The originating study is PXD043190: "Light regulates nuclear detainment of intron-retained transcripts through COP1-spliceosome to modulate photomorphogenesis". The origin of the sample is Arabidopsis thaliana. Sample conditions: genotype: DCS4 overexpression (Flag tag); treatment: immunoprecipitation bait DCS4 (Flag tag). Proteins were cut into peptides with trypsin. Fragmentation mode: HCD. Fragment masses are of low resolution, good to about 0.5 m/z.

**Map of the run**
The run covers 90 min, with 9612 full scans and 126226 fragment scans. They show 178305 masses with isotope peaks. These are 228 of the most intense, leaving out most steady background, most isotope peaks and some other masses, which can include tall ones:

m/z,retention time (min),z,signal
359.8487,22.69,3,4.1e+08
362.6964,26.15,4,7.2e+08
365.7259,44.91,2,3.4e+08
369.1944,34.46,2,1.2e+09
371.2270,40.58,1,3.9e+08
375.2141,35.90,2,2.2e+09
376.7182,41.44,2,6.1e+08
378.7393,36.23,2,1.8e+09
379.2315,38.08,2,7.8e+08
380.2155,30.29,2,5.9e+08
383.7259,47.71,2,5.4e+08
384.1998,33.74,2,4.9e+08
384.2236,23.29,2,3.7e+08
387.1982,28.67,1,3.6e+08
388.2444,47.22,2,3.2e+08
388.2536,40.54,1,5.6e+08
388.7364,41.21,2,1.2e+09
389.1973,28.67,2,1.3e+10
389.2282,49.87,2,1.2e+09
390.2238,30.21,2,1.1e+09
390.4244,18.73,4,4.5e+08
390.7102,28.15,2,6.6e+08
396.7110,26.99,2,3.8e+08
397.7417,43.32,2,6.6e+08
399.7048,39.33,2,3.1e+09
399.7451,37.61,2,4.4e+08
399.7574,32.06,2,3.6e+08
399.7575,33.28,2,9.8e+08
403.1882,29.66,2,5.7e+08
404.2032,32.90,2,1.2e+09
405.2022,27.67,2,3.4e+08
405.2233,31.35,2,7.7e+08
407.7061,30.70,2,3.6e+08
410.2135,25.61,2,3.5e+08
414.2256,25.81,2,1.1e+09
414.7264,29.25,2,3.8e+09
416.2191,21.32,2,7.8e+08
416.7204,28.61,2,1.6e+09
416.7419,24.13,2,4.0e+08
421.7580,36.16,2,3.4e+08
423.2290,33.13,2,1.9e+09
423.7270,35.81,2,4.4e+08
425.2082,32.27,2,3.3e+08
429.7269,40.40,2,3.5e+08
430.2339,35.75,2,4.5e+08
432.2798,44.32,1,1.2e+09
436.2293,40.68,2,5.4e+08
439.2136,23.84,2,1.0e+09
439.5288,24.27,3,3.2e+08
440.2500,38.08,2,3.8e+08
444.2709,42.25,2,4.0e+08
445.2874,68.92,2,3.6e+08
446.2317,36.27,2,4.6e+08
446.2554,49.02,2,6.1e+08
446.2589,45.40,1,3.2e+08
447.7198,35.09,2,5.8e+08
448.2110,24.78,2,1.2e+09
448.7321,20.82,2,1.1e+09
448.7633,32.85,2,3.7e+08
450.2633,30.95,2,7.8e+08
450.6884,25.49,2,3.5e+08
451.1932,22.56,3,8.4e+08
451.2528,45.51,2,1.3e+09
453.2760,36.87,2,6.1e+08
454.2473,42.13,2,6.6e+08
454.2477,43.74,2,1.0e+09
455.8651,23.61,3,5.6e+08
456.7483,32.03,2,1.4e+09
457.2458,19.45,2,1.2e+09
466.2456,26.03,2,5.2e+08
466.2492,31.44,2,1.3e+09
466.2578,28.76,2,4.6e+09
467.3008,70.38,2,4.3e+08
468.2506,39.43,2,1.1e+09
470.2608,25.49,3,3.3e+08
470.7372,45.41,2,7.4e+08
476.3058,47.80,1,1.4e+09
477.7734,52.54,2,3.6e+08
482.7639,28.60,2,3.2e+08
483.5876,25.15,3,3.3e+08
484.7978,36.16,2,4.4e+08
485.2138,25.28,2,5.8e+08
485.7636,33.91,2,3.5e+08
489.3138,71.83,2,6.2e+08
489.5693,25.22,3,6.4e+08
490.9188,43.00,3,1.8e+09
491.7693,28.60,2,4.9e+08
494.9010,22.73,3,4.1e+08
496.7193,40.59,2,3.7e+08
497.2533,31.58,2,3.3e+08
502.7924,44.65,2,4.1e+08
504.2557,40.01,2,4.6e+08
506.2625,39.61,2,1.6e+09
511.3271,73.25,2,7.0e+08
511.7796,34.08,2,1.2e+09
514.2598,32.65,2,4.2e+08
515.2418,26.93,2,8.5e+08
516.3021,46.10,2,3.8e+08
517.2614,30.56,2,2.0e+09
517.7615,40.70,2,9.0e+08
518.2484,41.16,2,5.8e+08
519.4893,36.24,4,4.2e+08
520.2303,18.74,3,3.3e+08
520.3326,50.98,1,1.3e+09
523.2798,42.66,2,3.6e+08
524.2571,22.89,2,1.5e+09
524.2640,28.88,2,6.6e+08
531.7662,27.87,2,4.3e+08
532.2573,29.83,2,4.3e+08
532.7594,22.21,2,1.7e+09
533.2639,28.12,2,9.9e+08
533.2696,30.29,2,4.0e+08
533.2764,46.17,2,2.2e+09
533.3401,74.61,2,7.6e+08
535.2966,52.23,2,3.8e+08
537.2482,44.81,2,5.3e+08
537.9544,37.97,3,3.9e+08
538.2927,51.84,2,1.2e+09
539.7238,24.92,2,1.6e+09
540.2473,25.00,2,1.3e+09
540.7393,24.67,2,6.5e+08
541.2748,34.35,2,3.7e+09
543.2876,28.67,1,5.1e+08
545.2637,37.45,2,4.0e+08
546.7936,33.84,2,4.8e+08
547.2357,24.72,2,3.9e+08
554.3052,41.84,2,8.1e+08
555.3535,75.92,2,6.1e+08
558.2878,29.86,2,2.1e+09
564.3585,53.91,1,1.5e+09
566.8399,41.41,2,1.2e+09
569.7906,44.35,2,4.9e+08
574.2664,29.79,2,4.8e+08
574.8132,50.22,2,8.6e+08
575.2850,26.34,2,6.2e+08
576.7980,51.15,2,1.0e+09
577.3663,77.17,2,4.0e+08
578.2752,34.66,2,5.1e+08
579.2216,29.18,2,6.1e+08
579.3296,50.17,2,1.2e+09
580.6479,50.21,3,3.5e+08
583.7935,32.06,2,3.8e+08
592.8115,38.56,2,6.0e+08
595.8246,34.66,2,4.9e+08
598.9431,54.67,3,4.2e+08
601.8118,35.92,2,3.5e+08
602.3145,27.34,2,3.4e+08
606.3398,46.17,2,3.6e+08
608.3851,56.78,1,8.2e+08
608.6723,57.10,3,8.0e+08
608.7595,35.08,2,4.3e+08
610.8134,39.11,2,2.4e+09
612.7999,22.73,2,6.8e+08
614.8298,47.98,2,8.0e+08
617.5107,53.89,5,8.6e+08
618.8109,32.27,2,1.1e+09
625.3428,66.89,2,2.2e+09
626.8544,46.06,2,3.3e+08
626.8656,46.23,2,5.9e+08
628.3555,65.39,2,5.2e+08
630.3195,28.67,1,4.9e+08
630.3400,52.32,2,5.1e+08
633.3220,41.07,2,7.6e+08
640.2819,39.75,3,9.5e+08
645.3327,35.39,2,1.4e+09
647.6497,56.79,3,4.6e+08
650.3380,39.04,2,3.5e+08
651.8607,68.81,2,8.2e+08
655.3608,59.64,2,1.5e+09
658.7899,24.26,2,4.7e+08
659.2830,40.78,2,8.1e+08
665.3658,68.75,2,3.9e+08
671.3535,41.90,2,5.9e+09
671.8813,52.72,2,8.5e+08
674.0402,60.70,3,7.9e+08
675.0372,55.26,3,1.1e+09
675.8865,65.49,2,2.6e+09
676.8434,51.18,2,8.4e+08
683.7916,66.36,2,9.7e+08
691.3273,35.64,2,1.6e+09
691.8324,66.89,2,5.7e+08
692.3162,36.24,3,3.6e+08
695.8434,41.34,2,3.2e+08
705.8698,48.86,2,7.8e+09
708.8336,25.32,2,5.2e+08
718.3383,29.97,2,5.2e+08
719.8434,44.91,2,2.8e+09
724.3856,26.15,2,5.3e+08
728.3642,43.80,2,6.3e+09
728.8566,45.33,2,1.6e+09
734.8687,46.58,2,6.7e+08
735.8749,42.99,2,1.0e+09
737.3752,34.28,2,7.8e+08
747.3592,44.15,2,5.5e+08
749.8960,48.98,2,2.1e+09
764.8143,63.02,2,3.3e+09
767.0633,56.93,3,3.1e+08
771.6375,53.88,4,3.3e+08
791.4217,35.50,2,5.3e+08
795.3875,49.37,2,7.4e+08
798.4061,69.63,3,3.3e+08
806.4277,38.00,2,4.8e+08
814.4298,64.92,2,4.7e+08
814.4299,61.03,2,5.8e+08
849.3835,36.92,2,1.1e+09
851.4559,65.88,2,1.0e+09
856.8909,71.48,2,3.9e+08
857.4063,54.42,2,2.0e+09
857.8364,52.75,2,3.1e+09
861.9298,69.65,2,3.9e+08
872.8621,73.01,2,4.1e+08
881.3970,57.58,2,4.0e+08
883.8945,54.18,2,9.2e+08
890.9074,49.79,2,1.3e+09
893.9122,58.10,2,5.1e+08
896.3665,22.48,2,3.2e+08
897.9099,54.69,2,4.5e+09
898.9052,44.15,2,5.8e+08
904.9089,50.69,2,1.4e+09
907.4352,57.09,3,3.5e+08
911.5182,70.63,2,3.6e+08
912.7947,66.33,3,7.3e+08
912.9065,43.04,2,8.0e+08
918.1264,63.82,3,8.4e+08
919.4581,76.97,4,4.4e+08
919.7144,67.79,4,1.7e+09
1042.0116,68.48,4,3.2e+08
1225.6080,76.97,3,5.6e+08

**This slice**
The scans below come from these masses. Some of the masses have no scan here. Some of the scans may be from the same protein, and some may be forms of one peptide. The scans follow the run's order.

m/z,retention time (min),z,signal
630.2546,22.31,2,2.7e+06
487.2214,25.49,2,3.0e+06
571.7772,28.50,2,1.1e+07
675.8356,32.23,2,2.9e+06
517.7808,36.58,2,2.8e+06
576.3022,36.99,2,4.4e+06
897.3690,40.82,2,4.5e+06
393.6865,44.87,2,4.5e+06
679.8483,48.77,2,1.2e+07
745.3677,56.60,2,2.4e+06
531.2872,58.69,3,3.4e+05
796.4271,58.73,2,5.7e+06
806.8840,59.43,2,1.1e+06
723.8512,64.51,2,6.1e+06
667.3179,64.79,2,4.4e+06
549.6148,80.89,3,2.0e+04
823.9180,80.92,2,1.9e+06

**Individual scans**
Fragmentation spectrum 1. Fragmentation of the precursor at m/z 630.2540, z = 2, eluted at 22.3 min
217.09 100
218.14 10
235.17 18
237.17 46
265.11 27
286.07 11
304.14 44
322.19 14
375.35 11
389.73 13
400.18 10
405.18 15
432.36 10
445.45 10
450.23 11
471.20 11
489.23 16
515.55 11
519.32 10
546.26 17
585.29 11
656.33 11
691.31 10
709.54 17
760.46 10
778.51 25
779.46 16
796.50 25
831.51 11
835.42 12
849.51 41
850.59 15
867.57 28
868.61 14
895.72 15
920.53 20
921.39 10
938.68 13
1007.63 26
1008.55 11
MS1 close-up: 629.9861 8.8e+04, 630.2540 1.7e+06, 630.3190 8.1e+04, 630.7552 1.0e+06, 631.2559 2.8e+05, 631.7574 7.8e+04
Peak annotations: y(2) +ES = 235.17, b(2) +YT = 265.11, b(5) +GGA = 450.23, b(8) +SGD = 709.54, b(9) +S = 796.50, b(10) +A = 867.57, y(4)-18 = 375.35, b(5)-18 = 432.36, b(6)-18 = 519.32, b(8)-18 = 691.31, b(9)-18 = 778.51, b(10)-18 = 849.51, b(12)-18 = 1007.63, a(2) = 237.17, b(3)-18 or y(3)-18 = 304.14, y(3) or b(3) = 322.19, b(11)-18 or y(11)-18 = 920.53, y(11) or b(11) = 938.68, b(9)-18 isotope = 779.46, b(10)-18 isotope = 850.59, b(10) isotope = 868.61, b(12)-18 isotope = 1008.55
Candidate: YTGGASGDSAASES
Conf.: very high
Alternative assignments: none in contention
From: Fructose-bisphosphate aldolase 5, cytosolic (FBA5, O65581)

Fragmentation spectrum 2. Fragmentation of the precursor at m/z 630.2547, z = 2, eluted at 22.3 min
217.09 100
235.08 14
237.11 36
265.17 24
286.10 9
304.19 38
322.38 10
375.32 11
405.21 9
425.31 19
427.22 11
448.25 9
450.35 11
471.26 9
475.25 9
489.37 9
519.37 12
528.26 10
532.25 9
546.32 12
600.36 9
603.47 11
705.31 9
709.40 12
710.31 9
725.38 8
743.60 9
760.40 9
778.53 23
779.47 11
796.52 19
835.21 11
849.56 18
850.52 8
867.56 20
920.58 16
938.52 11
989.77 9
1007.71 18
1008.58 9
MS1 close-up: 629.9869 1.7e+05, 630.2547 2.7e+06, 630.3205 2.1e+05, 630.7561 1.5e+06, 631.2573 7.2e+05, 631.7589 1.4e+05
The same precursor as scan 1 and at about the same time. Shared peaks include that scan's b(2), b(5), b(8), b(9), b(10) and y(2).
Peak annotations: y(2) +ES = 235.08, b(2) +YT = 265.17, b(5) +GGA = 450.35, b(8) +SGD = 709.40, b(9) +S = 796.52, b(10) +A = 867.56, y(4)-18 = 375.32, y(8)-18 = 705.31, b(3)-18 = 304.19, b(6)-18 = 519.37, b(9)-18 = 778.53, b(10)-18 = 849.56, a(2) = 237.11, b(3) or y(3) = 322.38, b(11)-18 or y(11)-18 = 920.58, y(11) or b(11) = 938.52, b(9)-18 isotope = 779.47, b(10)-18 isotope = 850.52
Candidate: YTGGASGDSAASES
Conf.: very high
Alternative assignments: none in contention
From: Fructose-bisphosphate aldolase 5, cytosolic (FBA5, O65581)

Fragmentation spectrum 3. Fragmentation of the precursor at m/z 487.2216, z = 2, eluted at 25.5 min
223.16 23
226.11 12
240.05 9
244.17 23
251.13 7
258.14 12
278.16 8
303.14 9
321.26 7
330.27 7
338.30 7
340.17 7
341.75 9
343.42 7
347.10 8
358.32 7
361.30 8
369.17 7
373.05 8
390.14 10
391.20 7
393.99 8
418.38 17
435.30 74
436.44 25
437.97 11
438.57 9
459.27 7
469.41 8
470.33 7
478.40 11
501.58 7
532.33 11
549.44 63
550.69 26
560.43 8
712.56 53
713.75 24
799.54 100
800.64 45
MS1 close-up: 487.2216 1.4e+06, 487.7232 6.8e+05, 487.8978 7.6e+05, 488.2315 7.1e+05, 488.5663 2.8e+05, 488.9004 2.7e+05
Peak annotations: y(2) +YR = 338.30, y(3) +P = 435.30, y(4) +N = 549.44, y(5) +Y = 712.56, y(6) +S = 799.54, y(2)-17 = 321.26, y(3)-17 = 418.38, y(4)-17 = 532.33, b(3)-18 = 244.17, precursor-18^2+ = 478.40, y(3) isotope = 436.44, y(5) isotope = 713.75, y(6) isotope = 800.64
Candidate: SSSYNPYR
Conf.: very high
Alternative assignments: none in contention
From: AP-4 complex subunit mu (AP4M, Q9SB50)

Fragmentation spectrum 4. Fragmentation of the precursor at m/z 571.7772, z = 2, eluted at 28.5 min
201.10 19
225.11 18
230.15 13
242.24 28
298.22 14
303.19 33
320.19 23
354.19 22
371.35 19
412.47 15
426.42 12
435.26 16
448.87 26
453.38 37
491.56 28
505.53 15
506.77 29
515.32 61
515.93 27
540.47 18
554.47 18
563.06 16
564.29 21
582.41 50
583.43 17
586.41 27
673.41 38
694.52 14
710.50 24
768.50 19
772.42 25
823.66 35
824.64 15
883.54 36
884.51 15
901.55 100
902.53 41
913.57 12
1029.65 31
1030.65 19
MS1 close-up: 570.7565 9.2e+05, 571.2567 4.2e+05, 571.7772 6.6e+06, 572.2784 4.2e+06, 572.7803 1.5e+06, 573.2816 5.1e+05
Peak annotations: y(2) +WD = 320.19, y(4) +HE = 586.41, y(5) +S = 673.41, y(6) +V = 772.42, y(7) +E = 901.55, y(8) +K = 1029.65, y(8)^2+ = 515.32, b(2) +IK = 242.24, b(3) +E = 371.35, b(6) +VSH = 694.52, b(7) +E = 823.66, b(7)^2+ = 412.47, b(8)^2+ +W = 505.53, b(2)-17 = 225.11, b(3)-17 = 354.19, b(4)-17 = 453.38, b(5)-17 = 540.47, precursor-18^2+ = 563.06, b(7) isotope = 824.64, y(7) isotope = 902.53, y(8) isotope = 1030.65
Candidate: IKEVSHEWD
Conf.: very high
Alternative assignments: none in contention
From: Heat shock protein 90-3 (HSP90-3, P51818) (or a close relative)

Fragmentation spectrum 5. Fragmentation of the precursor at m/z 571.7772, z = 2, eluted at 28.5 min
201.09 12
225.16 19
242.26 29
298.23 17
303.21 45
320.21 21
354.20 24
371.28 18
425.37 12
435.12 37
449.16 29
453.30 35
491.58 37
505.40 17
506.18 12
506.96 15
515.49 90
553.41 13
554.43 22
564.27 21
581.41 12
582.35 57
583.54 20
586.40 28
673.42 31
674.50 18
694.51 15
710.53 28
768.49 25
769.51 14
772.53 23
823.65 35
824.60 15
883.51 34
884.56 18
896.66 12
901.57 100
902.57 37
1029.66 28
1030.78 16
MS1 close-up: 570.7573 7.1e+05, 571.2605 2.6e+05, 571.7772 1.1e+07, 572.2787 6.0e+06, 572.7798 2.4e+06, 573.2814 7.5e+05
Same precursor as scan 4 and at about the same time. Shared peaks include scan 4's b(8)^2+, y(2), y(4), y(5), y(6), y(7), y(8) and y(8)^2+.
Peak annotations: y(2) +WD = 320.21, y(3) +E = 449.16, y(4) +H = 586.40, y(5) +S = 673.42, y(6) +V = 772.53, y(7) +E = 901.57, y(8) +K = 1029.66, y(8)^2+ = 515.49, b(2) +IK = 242.26, b(3) +E = 371.28, b(6) +VSH = 694.51, b(7) +E = 823.65, b(8)^2+ +W = 505.40, b(2)-17 = 225.16, b(3)-17 = 354.20, b(7) isotope = 824.60, y(7) isotope = 902.57, y(8) isotope = 1030.78
Candidate: IKEVSHEWD
Conf.: very high
Alternative assignments: none in contention
From: Heat shock protein 90-3 (HSP90-3, P51818) (or a close relative)

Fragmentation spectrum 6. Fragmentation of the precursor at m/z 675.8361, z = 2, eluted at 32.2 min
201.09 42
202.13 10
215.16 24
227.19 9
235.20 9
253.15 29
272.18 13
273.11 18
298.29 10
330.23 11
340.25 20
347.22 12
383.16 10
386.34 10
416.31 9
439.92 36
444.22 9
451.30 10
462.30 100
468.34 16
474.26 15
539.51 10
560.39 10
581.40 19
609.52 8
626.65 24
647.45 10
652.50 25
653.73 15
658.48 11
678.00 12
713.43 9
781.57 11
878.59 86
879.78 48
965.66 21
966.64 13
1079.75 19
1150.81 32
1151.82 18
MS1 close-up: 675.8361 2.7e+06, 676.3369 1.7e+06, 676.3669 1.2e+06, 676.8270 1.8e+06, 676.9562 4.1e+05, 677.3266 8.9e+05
Peak annotations: y(2) +PH = 253.15, y(3) +S = 340.25, y(4) +Q = 468.34, y(5) +L = 581.40, y(6) +A = 652.50, y(7) +E = 781.57, y(8) +P = 878.59, y(8)^2+ = 439.92, y(9) +S = 965.66, y(10) +N = 1079.75, y(11) +A = 1150.81, b(2) +TV = 201.09, b(3) +A = 272.18, b(4) +N = 386.34, y(2)-18 = 235.20, y(4)-17 = 451.30, y(8) isotope = 879.78, y(9) isotope = 966.64, y(11) isotope = 1151.82
Candidate: TVANSPEALQSPH
Conf.: very high
Alternative assignments: none in contention
From: DUF3700 domain-containing protein (At5g43830, A0A178U6D3)

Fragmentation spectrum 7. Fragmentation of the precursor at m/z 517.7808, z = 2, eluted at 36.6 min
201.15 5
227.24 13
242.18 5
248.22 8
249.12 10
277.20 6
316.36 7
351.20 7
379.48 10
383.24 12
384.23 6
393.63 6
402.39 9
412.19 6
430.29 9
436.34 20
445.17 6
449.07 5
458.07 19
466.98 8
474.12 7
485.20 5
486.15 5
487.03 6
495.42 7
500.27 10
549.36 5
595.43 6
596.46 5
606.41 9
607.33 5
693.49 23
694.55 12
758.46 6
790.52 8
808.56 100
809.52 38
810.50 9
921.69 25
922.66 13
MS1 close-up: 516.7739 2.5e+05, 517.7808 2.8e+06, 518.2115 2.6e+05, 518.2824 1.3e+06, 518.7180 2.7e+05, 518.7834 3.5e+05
Peak annotations: y(2) +TK = 248.22, y(3) +M = 379.48, y(4) +G = 436.34, y(5) +I = 549.36, y(6) +G = 606.41, y(7) +S = 693.49, y(8) +D = 808.56, y(9) +I = 921.69, b(2) +II = 227.24, y(8)-18 = 790.52, y(6) isotope = 607.33, y(7) isotope = 694.55, y(8) isotope = 809.52, y(9) isotope = 922.66
Candidate: IIDSGIGMTK
Conf.: very high
Alternative assignments: none in contention
From: Heat shock protein 90-3 (HSP90-3, P51818) (or a close relative)

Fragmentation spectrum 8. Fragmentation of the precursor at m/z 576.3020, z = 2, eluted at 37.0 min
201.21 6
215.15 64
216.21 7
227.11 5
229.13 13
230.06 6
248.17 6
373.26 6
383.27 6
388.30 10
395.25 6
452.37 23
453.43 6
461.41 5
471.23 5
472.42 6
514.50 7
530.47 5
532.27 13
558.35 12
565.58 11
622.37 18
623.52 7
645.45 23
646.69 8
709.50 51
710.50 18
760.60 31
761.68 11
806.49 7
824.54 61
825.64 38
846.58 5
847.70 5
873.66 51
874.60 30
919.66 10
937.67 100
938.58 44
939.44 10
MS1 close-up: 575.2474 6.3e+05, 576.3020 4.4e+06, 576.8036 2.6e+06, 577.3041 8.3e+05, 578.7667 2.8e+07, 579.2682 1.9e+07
Peak annotations: y(2) +TK = 248.17, y(3) +M(+15.99) = 395.25, y(4) +G = 452.37, y(5) +I = 565.58, y(6) +G = 622.37, y(7) +S = 709.50, y(8) +D = 824.54, y(9) +I = 937.67, b(2) +TI = 215.15, b(5) +IDS = 530.47, y(8)-18 = 806.49, y(9)-18 = 919.66, y(4) isotope = 453.43, y(6) isotope = 623.52, y(7) isotope = 710.50, y(8) isotope = 825.64, y(9) isotope = 938.58
Candidate: TIIDSGIGM(+15.99)TK
Conf.: very high
Alternative assignments: none in contention
From: Heat shock protein 90-3 (HSP90-3, P51818) (or a close relative)

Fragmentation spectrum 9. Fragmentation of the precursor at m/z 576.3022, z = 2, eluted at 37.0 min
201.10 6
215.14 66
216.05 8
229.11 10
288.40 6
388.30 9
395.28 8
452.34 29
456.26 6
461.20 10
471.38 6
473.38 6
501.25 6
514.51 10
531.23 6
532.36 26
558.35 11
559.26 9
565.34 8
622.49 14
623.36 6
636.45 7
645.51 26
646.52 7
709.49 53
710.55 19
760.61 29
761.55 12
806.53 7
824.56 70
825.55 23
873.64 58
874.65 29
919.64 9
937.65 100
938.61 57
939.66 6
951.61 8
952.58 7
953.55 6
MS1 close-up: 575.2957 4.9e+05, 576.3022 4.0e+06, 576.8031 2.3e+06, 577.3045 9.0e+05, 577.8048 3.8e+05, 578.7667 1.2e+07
The same precursor as scan 8 and at about the same time. Shared peaks include that scan's b(2), y(3), y(4), y(5), y(6), y(7), y(8) and y(9).
Peak annotations: y(3) +M(+15.99)TK = 395.28, y(4) +G = 452.34, y(5) +I = 565.34, y(6) +G = 622.49, y(7) +S = 709.49, y(8) +D = 824.56, y(9) +I = 937.65, b(2) +TI = 215.14, y(8)-18 = 806.53, y(9)-18 = 919.64, y(6) isotope = 623.36, y(7) isotope = 710.55, y(8) isotope = 825.55, y(9) isotope = 938.61
Candidate: TIIDSGIGM(+15.99)TK
Conf.: very high
Alternative assignments: none in contention
From: Heat shock protein 90-3 (HSP90-3, P51818) (or a close relative)

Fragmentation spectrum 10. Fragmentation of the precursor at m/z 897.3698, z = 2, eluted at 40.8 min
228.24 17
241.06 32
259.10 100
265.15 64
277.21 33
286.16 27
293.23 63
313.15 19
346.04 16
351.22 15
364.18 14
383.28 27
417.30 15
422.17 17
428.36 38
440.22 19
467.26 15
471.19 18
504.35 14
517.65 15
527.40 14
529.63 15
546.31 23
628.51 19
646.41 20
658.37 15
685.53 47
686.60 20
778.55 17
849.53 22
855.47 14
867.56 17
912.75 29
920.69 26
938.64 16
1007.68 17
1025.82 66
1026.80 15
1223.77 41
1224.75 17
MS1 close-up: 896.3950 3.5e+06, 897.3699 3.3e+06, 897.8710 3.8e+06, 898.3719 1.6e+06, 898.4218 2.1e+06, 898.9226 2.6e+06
Peak annotations: y(2) +EE = 277.21, y(3) +Y = 440.22, b(2) +YT = 265.15, b(10) = 867.56, b(11) +A = 938.64, b(10)-18 = 849.53, a(4) = 351.22, a(5) or y(3)-18 = 422.17
Candidate: YTGGASGDSAASESLYEE
Conf.: high
Alternative assignments: none in contention
From: Fructose-bisphosphate aldolase 5, cytosolic (FBA5, O65581)

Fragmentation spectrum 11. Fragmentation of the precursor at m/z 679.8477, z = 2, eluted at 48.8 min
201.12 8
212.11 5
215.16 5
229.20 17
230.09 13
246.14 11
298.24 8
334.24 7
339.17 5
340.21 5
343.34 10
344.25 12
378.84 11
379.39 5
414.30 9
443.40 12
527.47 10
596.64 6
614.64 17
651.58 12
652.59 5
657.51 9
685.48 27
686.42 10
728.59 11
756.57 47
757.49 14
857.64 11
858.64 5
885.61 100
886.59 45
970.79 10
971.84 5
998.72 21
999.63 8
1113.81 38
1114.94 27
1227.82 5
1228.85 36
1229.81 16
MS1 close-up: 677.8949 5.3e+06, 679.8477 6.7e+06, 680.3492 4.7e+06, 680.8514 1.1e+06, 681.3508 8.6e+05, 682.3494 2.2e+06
Peak annotations: b(4) = 414.30, b(5) +L = 527.47, b(7) +SA = 685.48, b(8) +A = 756.57, b(8)^2+ = 378.84, b(9) +E = 885.61, b(9)^2+ = 443.40, b(10) +I = 998.72, b(11) +D = 1113.81, b(12) +N = 1227.82, y(2)-17 = 229.20, y(3)-17 = 344.25, b(6)-18 = 596.64, a(9) = 857.64, y(3)-18 or b(7)^2+ = 343.34, b(12)^2+ or b(6) = 614.64, y(6)-17 or a(7) = 657.51, a(8) or y(7)-17 = 728.59, b(7) isotope = 686.42, b(8) isotope = 757.49, b(9) isotope = 886.59, b(10) isotope = 999.63, b(11) isotope = 1114.94
Candidate: RAGELSAAEIDNL
Conf.: very high
Alternative assignments: none in contention
From: Small ribosomal subunit protein uS13z/uS13y/uS13x (RPS18A, P34788)

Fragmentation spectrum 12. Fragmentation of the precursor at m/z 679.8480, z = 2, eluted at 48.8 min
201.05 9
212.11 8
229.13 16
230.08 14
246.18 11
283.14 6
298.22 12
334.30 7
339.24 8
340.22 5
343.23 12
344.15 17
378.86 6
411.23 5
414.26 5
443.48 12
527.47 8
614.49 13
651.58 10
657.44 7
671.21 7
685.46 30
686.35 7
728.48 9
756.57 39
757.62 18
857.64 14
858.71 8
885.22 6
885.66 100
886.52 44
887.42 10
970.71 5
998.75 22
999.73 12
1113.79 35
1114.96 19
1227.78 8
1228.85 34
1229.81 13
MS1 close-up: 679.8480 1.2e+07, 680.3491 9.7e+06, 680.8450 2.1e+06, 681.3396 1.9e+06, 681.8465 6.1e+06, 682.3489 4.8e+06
Same precursor as scan 11 and at about the same time. Recurring here: that scan's b(7), b(8), b(8)^2+, b(9), b(9)^2+, b(10), b(11) and b(12).
Peak annotations: y(2) +NL = 246.18, b(4) = 414.26, b(5) +L = 527.47, b(6) +S = 614.49, b(7) +A = 685.46, b(8) +A = 756.57, b(8)^2+ = 378.86, b(9) +E = 885.66, b(9)^2+ = 443.48, b(10) +I = 998.75, b(11) +D = 1113.79, b(12) +N = 1227.78, y(3)-17 = 344.15, a(9) = 857.64, a(10) = 970.71, y(3)-18 or b(7)^2+ = 343.23, y(7)-17 or a(8) = 728.48, precursor-18^2+ = 671.21, b(7) isotope = 686.35, b(8) isotope = 757.62, b(9) isotope = 886.52, b(10) isotope = 999.73, b(11) isotope = 1114.96
Candidate: RAGELSAAEIDNL
Conf.: very high
Alternative assignments: none in contention
From: Small ribosomal subunit protein uS13z/uS13y/uS13x (RPS18A, P34788)

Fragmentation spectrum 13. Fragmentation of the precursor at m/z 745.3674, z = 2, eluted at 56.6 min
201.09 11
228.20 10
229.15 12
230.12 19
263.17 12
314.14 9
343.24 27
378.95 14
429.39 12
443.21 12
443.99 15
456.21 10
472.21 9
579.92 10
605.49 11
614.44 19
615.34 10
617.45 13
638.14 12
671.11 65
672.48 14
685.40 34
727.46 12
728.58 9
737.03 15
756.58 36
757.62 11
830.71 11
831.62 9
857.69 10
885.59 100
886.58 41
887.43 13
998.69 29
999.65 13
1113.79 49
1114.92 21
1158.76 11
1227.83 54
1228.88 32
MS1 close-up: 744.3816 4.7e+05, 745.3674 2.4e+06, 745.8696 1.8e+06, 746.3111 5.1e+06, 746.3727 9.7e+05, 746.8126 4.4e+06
Compared with scan 12, this peptide measures about 131.04 Da heavier. Recurring here: that scan's b(6), b(7), b(8), b(8)^2+, b(9), b(10), b(11) and b(12).
Peak annotations: y(2) +LM = 263.17, y(5) +IDN = 605.49, b(2) +RA = 228.20, b(6) = 614.44, b(7) +A = 685.40, b(8) +A = 756.58, b(8)^2+ = 378.95, b(9) +E = 885.59, b(10) +I = 998.69, b(11) +D = 1113.79, b(12) +N = 1227.83, b(13)^2+ +L = 671.11, b(8) isotope = 757.62, b(9) isotope = 886.58, b(10) isotope = 999.65, b(11) isotope = 1114.92, b(12) isotope = 1228.88
Candidate: RAGELSAAEIDNLM
Conf.: very high
Alternative assignments: none in contention
From: Small ribosomal subunit protein uS13z/uS13y/uS13x (RPS18A, P34788)

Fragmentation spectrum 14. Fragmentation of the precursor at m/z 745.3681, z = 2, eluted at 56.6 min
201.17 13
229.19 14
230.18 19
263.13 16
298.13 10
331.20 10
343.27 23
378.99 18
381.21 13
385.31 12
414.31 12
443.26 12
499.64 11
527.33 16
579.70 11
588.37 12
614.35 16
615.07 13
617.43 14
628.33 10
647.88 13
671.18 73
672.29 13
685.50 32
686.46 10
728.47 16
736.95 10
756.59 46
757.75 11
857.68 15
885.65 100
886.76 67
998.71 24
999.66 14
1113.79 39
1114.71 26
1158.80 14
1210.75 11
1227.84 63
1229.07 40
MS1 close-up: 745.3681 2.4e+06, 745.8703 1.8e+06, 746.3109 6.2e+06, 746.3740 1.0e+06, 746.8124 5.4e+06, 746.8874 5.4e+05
Same precursor as scan 13 and at about the same time. Shared peaks include that scan's b(8), b(8)^2+, b(9), b(10), b(11), b(12), b(13)^2+ and y(2).
Peak annotations: y(2) +LM = 263.13, b(4) = 414.31, b(5) +L = 527.33, b(6) +S = 614.35, b(7) +A = 685.50, b(8) +A = 756.59, b(8)^2+ = 378.99, b(9) +E = 885.65, b(10) +I = 998.71, b(11) +D = 1113.79, b(12) +N = 1227.84, b(13)^2+ +L = 671.18, y(5)-17 = 588.37, b(12)-17 = 1210.75, b(7) isotope = 686.46, b(8) isotope = 757.75, b(9) isotope = 886.76, b(10) isotope = 999.66, b(11) isotope = 1114.71
Candidate: RAGELSAAEIDNLM
Conf.: very high
Alternative assignments: none in contention
From: Small ribosomal subunit protein uS13z/uS13y/uS13x (RPS18A, P34788)

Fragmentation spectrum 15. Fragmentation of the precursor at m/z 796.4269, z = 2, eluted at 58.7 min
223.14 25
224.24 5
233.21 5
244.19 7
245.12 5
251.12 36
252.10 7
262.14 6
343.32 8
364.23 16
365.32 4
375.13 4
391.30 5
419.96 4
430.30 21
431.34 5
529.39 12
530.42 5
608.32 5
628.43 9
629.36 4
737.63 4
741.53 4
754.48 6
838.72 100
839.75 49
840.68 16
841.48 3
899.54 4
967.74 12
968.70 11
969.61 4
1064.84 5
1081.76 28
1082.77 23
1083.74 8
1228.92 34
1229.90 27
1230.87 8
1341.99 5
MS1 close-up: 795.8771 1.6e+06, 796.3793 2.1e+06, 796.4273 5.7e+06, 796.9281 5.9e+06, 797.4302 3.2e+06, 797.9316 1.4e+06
Peak annotations: y(3) +PAR = 343.32, y(4) +S = 430.30, y(5) +V = 529.39, y(6) +V = 628.43, y(7) +I = 741.53, y(8) +P = 838.72, y(8)^2+ = 419.96, y(9) +E = 967.74, y(10) +N = 1081.76, y(11) +F = 1228.92, y(12) +I = 1341.99, b(2) +SY = 251.12, b(3) +I = 364.23, b(6) +FNE = 754.48, y(10)-17 = 1064.84, b(2)-18 = 233.21, b(5)-17 = 608.32, b(6)-17 = 737.63, a(2) = 223.14, b(3) isotope = 365.32, y(4) isotope = 431.34, y(5) isotope = 530.42, y(6) isotope = 629.36, y(8) isotope = 839.75, y(10) isotope = 1082.77, y(11) isotope = 1229.90
Candidate: SYIFNEPIVVSPAR
Conf.: very high
Alternative assignments: none in contention
From: AP-4 complex subunit mu (AP4M, Q9SB50)

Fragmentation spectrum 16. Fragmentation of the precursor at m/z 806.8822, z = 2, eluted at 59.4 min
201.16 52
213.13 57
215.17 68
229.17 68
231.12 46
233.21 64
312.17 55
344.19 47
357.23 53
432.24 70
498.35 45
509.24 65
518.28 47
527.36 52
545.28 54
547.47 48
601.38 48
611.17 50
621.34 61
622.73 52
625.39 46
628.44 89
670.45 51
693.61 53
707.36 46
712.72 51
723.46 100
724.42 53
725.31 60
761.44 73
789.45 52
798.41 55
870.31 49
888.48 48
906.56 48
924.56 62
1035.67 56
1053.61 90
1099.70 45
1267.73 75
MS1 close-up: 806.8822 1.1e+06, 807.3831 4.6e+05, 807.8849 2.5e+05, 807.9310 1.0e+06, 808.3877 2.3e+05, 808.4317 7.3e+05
Peak annotations: y(2) +IT = 233.21, b(2) +ET = 231.12, b(5) +VSQ = 545.28, b(7) +TD = 761.44, b(8) +Y = 924.56, b(9) +E = 1053.61, b(11) +VD = 1267.73, b(2)-18 = 213.13, b(5)-18 = 527.36, b(6)-18 = 628.44
Candidate: ETVSQTDYEVDLIT
Conf.: very high
Alternative assignments: none in contention
From: Thylakoid lumenal 29 kDa protein, chloroplastic (TL29, P82281)

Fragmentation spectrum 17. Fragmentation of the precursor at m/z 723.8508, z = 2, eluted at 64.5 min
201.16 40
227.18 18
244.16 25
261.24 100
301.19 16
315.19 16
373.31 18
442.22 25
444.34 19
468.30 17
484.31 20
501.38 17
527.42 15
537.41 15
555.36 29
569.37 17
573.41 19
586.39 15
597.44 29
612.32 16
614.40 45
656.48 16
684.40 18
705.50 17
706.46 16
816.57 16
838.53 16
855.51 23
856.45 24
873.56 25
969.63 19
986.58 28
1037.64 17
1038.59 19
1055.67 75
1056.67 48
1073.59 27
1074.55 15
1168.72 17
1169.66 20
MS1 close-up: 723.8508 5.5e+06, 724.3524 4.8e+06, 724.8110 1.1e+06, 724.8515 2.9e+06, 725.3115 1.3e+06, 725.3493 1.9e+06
Peak annotations: y(2) +IE = 261.24, b(2) +AE = 201.16, b(3) +N = 315.19, b(4) +E = 444.34, b(5) +G = 501.38, b(6) +L = 614.40, b(8) +SD = 816.57, b(9) +G = 873.56, b(10) +L = 986.58, b(11) +S = 1073.59, b(5)-17 = 484.31, b(6)-17 = 597.44, b(7)-17 = 684.40, b(9)-18 = 855.51, b(9)-17 = 856.45, b(11)-18 = 1055.67, b(12)-18 = 1168.72, b(12)-17 = 1169.66, a(6) = 586.39, b(11)-18 isotope = 1056.67, b(11) isotope = 1074.55
Candidate: AENEGLSDGLSLIE
Conf.: very high
Alternative assignments: none in contention
From: Thylakoid lumenal 29 kDa protein, chloroplastic (TL29, P82281)

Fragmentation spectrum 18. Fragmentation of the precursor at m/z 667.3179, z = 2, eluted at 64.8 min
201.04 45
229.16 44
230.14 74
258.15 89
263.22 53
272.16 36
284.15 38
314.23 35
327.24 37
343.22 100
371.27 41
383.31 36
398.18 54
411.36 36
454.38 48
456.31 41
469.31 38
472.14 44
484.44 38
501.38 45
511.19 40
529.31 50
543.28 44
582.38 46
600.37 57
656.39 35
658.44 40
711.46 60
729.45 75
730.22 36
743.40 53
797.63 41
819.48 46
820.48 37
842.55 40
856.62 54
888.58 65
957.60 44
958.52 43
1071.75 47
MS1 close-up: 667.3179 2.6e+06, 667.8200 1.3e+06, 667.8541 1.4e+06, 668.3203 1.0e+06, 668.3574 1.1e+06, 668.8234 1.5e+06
Against scan 13, this peptide measures about 156.10 Da lighter. The peaks in common include that scan's y(2). Shifted by that mass: scan 13's b(7) to 529.31 (b(6) here), b(8) to 600.37 (b(7) here), b(9) to 729.45 (b(8) here), b(10) to 842.55 (b(9) here), b(11) to 957.60 (b(10) here).
Peak annotations: y(2) +LM = 263.22, b(3) +AGE = 258.15, b(4) +L = 371.27, b(6) +SA = 529.31, b(7) +A = 600.37, b(8) +E = 729.45, b(9) +I = 842.55, b(10) +D = 957.60, b(7)-18 = 582.38, a(3) = 230.14, precursor-18^2+ = 658.44
Candidate: AGELSAAEIDNLM
Conf.: very high
Alternative assignments: none in contention
From: Small ribosomal subunit protein uS13z/uS13y/uS13x (RPS18A, P34788)

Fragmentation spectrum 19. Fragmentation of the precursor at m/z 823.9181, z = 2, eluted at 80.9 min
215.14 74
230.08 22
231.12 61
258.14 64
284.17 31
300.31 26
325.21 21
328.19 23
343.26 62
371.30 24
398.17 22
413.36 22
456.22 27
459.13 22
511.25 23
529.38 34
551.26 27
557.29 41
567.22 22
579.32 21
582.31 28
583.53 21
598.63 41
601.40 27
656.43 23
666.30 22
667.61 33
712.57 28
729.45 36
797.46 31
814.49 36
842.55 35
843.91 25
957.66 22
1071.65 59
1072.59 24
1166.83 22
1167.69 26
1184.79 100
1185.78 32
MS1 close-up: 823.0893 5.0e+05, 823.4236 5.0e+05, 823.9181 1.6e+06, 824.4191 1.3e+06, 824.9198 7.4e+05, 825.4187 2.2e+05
Compared with scan 18, this peptide measures about 313.20 Da heavier. Recurring here: scan 18's b(3), b(4), b(6), b(8), b(9) and b(10).
Peak annotations: y(2) +IV = 231.12, b(3) +AGE = 258.14, b(4) +L = 371.30, b(6) +SA = 529.38, b(8) +AE = 729.45, b(9) +I = 842.55, b(10) +D = 957.66, b(11) +N = 1071.65, b(12) +L = 1184.79, b(6)-18 = 511.25, b(7)-18 = 582.31, b(12)-18 = 1166.83, b(12)-17 = 1167.69, a(3) = 230.08, a(4) = 343.26, b(11) isotope = 1072.59, b(12) isotope = 1185.78
Candidate: AGELSAAEIDNLMTIV
Conf.: very high
Alternative assignments: none in contention
From: Small ribosomal subunit protein uS13z/uS13y/uS13x (RPS18A, P34788)

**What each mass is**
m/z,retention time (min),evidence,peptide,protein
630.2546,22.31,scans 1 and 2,YTGGASGDSAASES,FBA5
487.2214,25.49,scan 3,SSSYNPYR,AP4M
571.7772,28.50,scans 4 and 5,IKEVSHEWD,HSP90-3 (or a close relative)
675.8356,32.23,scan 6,TVANSPEALQSPH,DUF3700 domain-containing protein (A0A178U6D3)
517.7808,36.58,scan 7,IIDSGIGMTK,HSP90-3 (or a close relative)
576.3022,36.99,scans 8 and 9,TIIDSGIGM(+15.99)TK,HSP90-3 (or a close relative)
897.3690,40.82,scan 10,YTGGASGDSAASESLYEE,FBA5
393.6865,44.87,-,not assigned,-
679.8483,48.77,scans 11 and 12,RAGELSAAEIDNL,RPS18A
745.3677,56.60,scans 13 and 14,RAGELSAAEIDNLM,RPS18A
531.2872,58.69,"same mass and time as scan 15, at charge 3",SYIFNEPIVVSPAR,AP4M
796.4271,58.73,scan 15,SYIFNEPIVVSPAR,AP4M
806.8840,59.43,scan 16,ETVSQTDYEVDLIT,TL29
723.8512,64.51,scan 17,AENEGLSDGLSLIE,TL29
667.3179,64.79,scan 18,AGELSAAEIDNLM,RPS18A
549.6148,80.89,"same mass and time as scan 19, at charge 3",AGELSAAEIDNLMTIV,RPS18A
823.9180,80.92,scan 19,AGELSAAEIDNLMTIV,RPS18A

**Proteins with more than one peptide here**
- Scans 1, 2 and 10: 2 peptides of Fructose-bisphosphate aldolase 5, cytosolic (FBA5, O65581). These scans cover residues 337-354 of its 358 residues.
- Scans 3 and 15: 2 peptides of AP-4 complex subunit mu (AP4M, Q9SB50). These scans cover residues 135-148 and 429-436 of its 451 residues.
- Scans 4, 5, 7, 8 and 9: 3 peptides of Heat shock protein 90-3 (HSP90-3, P51818). These scans cover residues 77-87 and 251-259 of its 699 residues. Each could also come from a close relative.
- Scans 11, 12, 13, 14, 18 and 19: 4 peptides of Small ribosomal subunit protein uS13z/uS13y/uS13x (RPS18A, P34788). These scans cover residues 55-71 of its 152 residues.
- Scans 16 and 17: 2 peptides of Thylakoid lumenal 29 kDa protein, chloroplastic (TL29, P82281). These scans cover residues 149-162 and 305-318 of its 349 residues.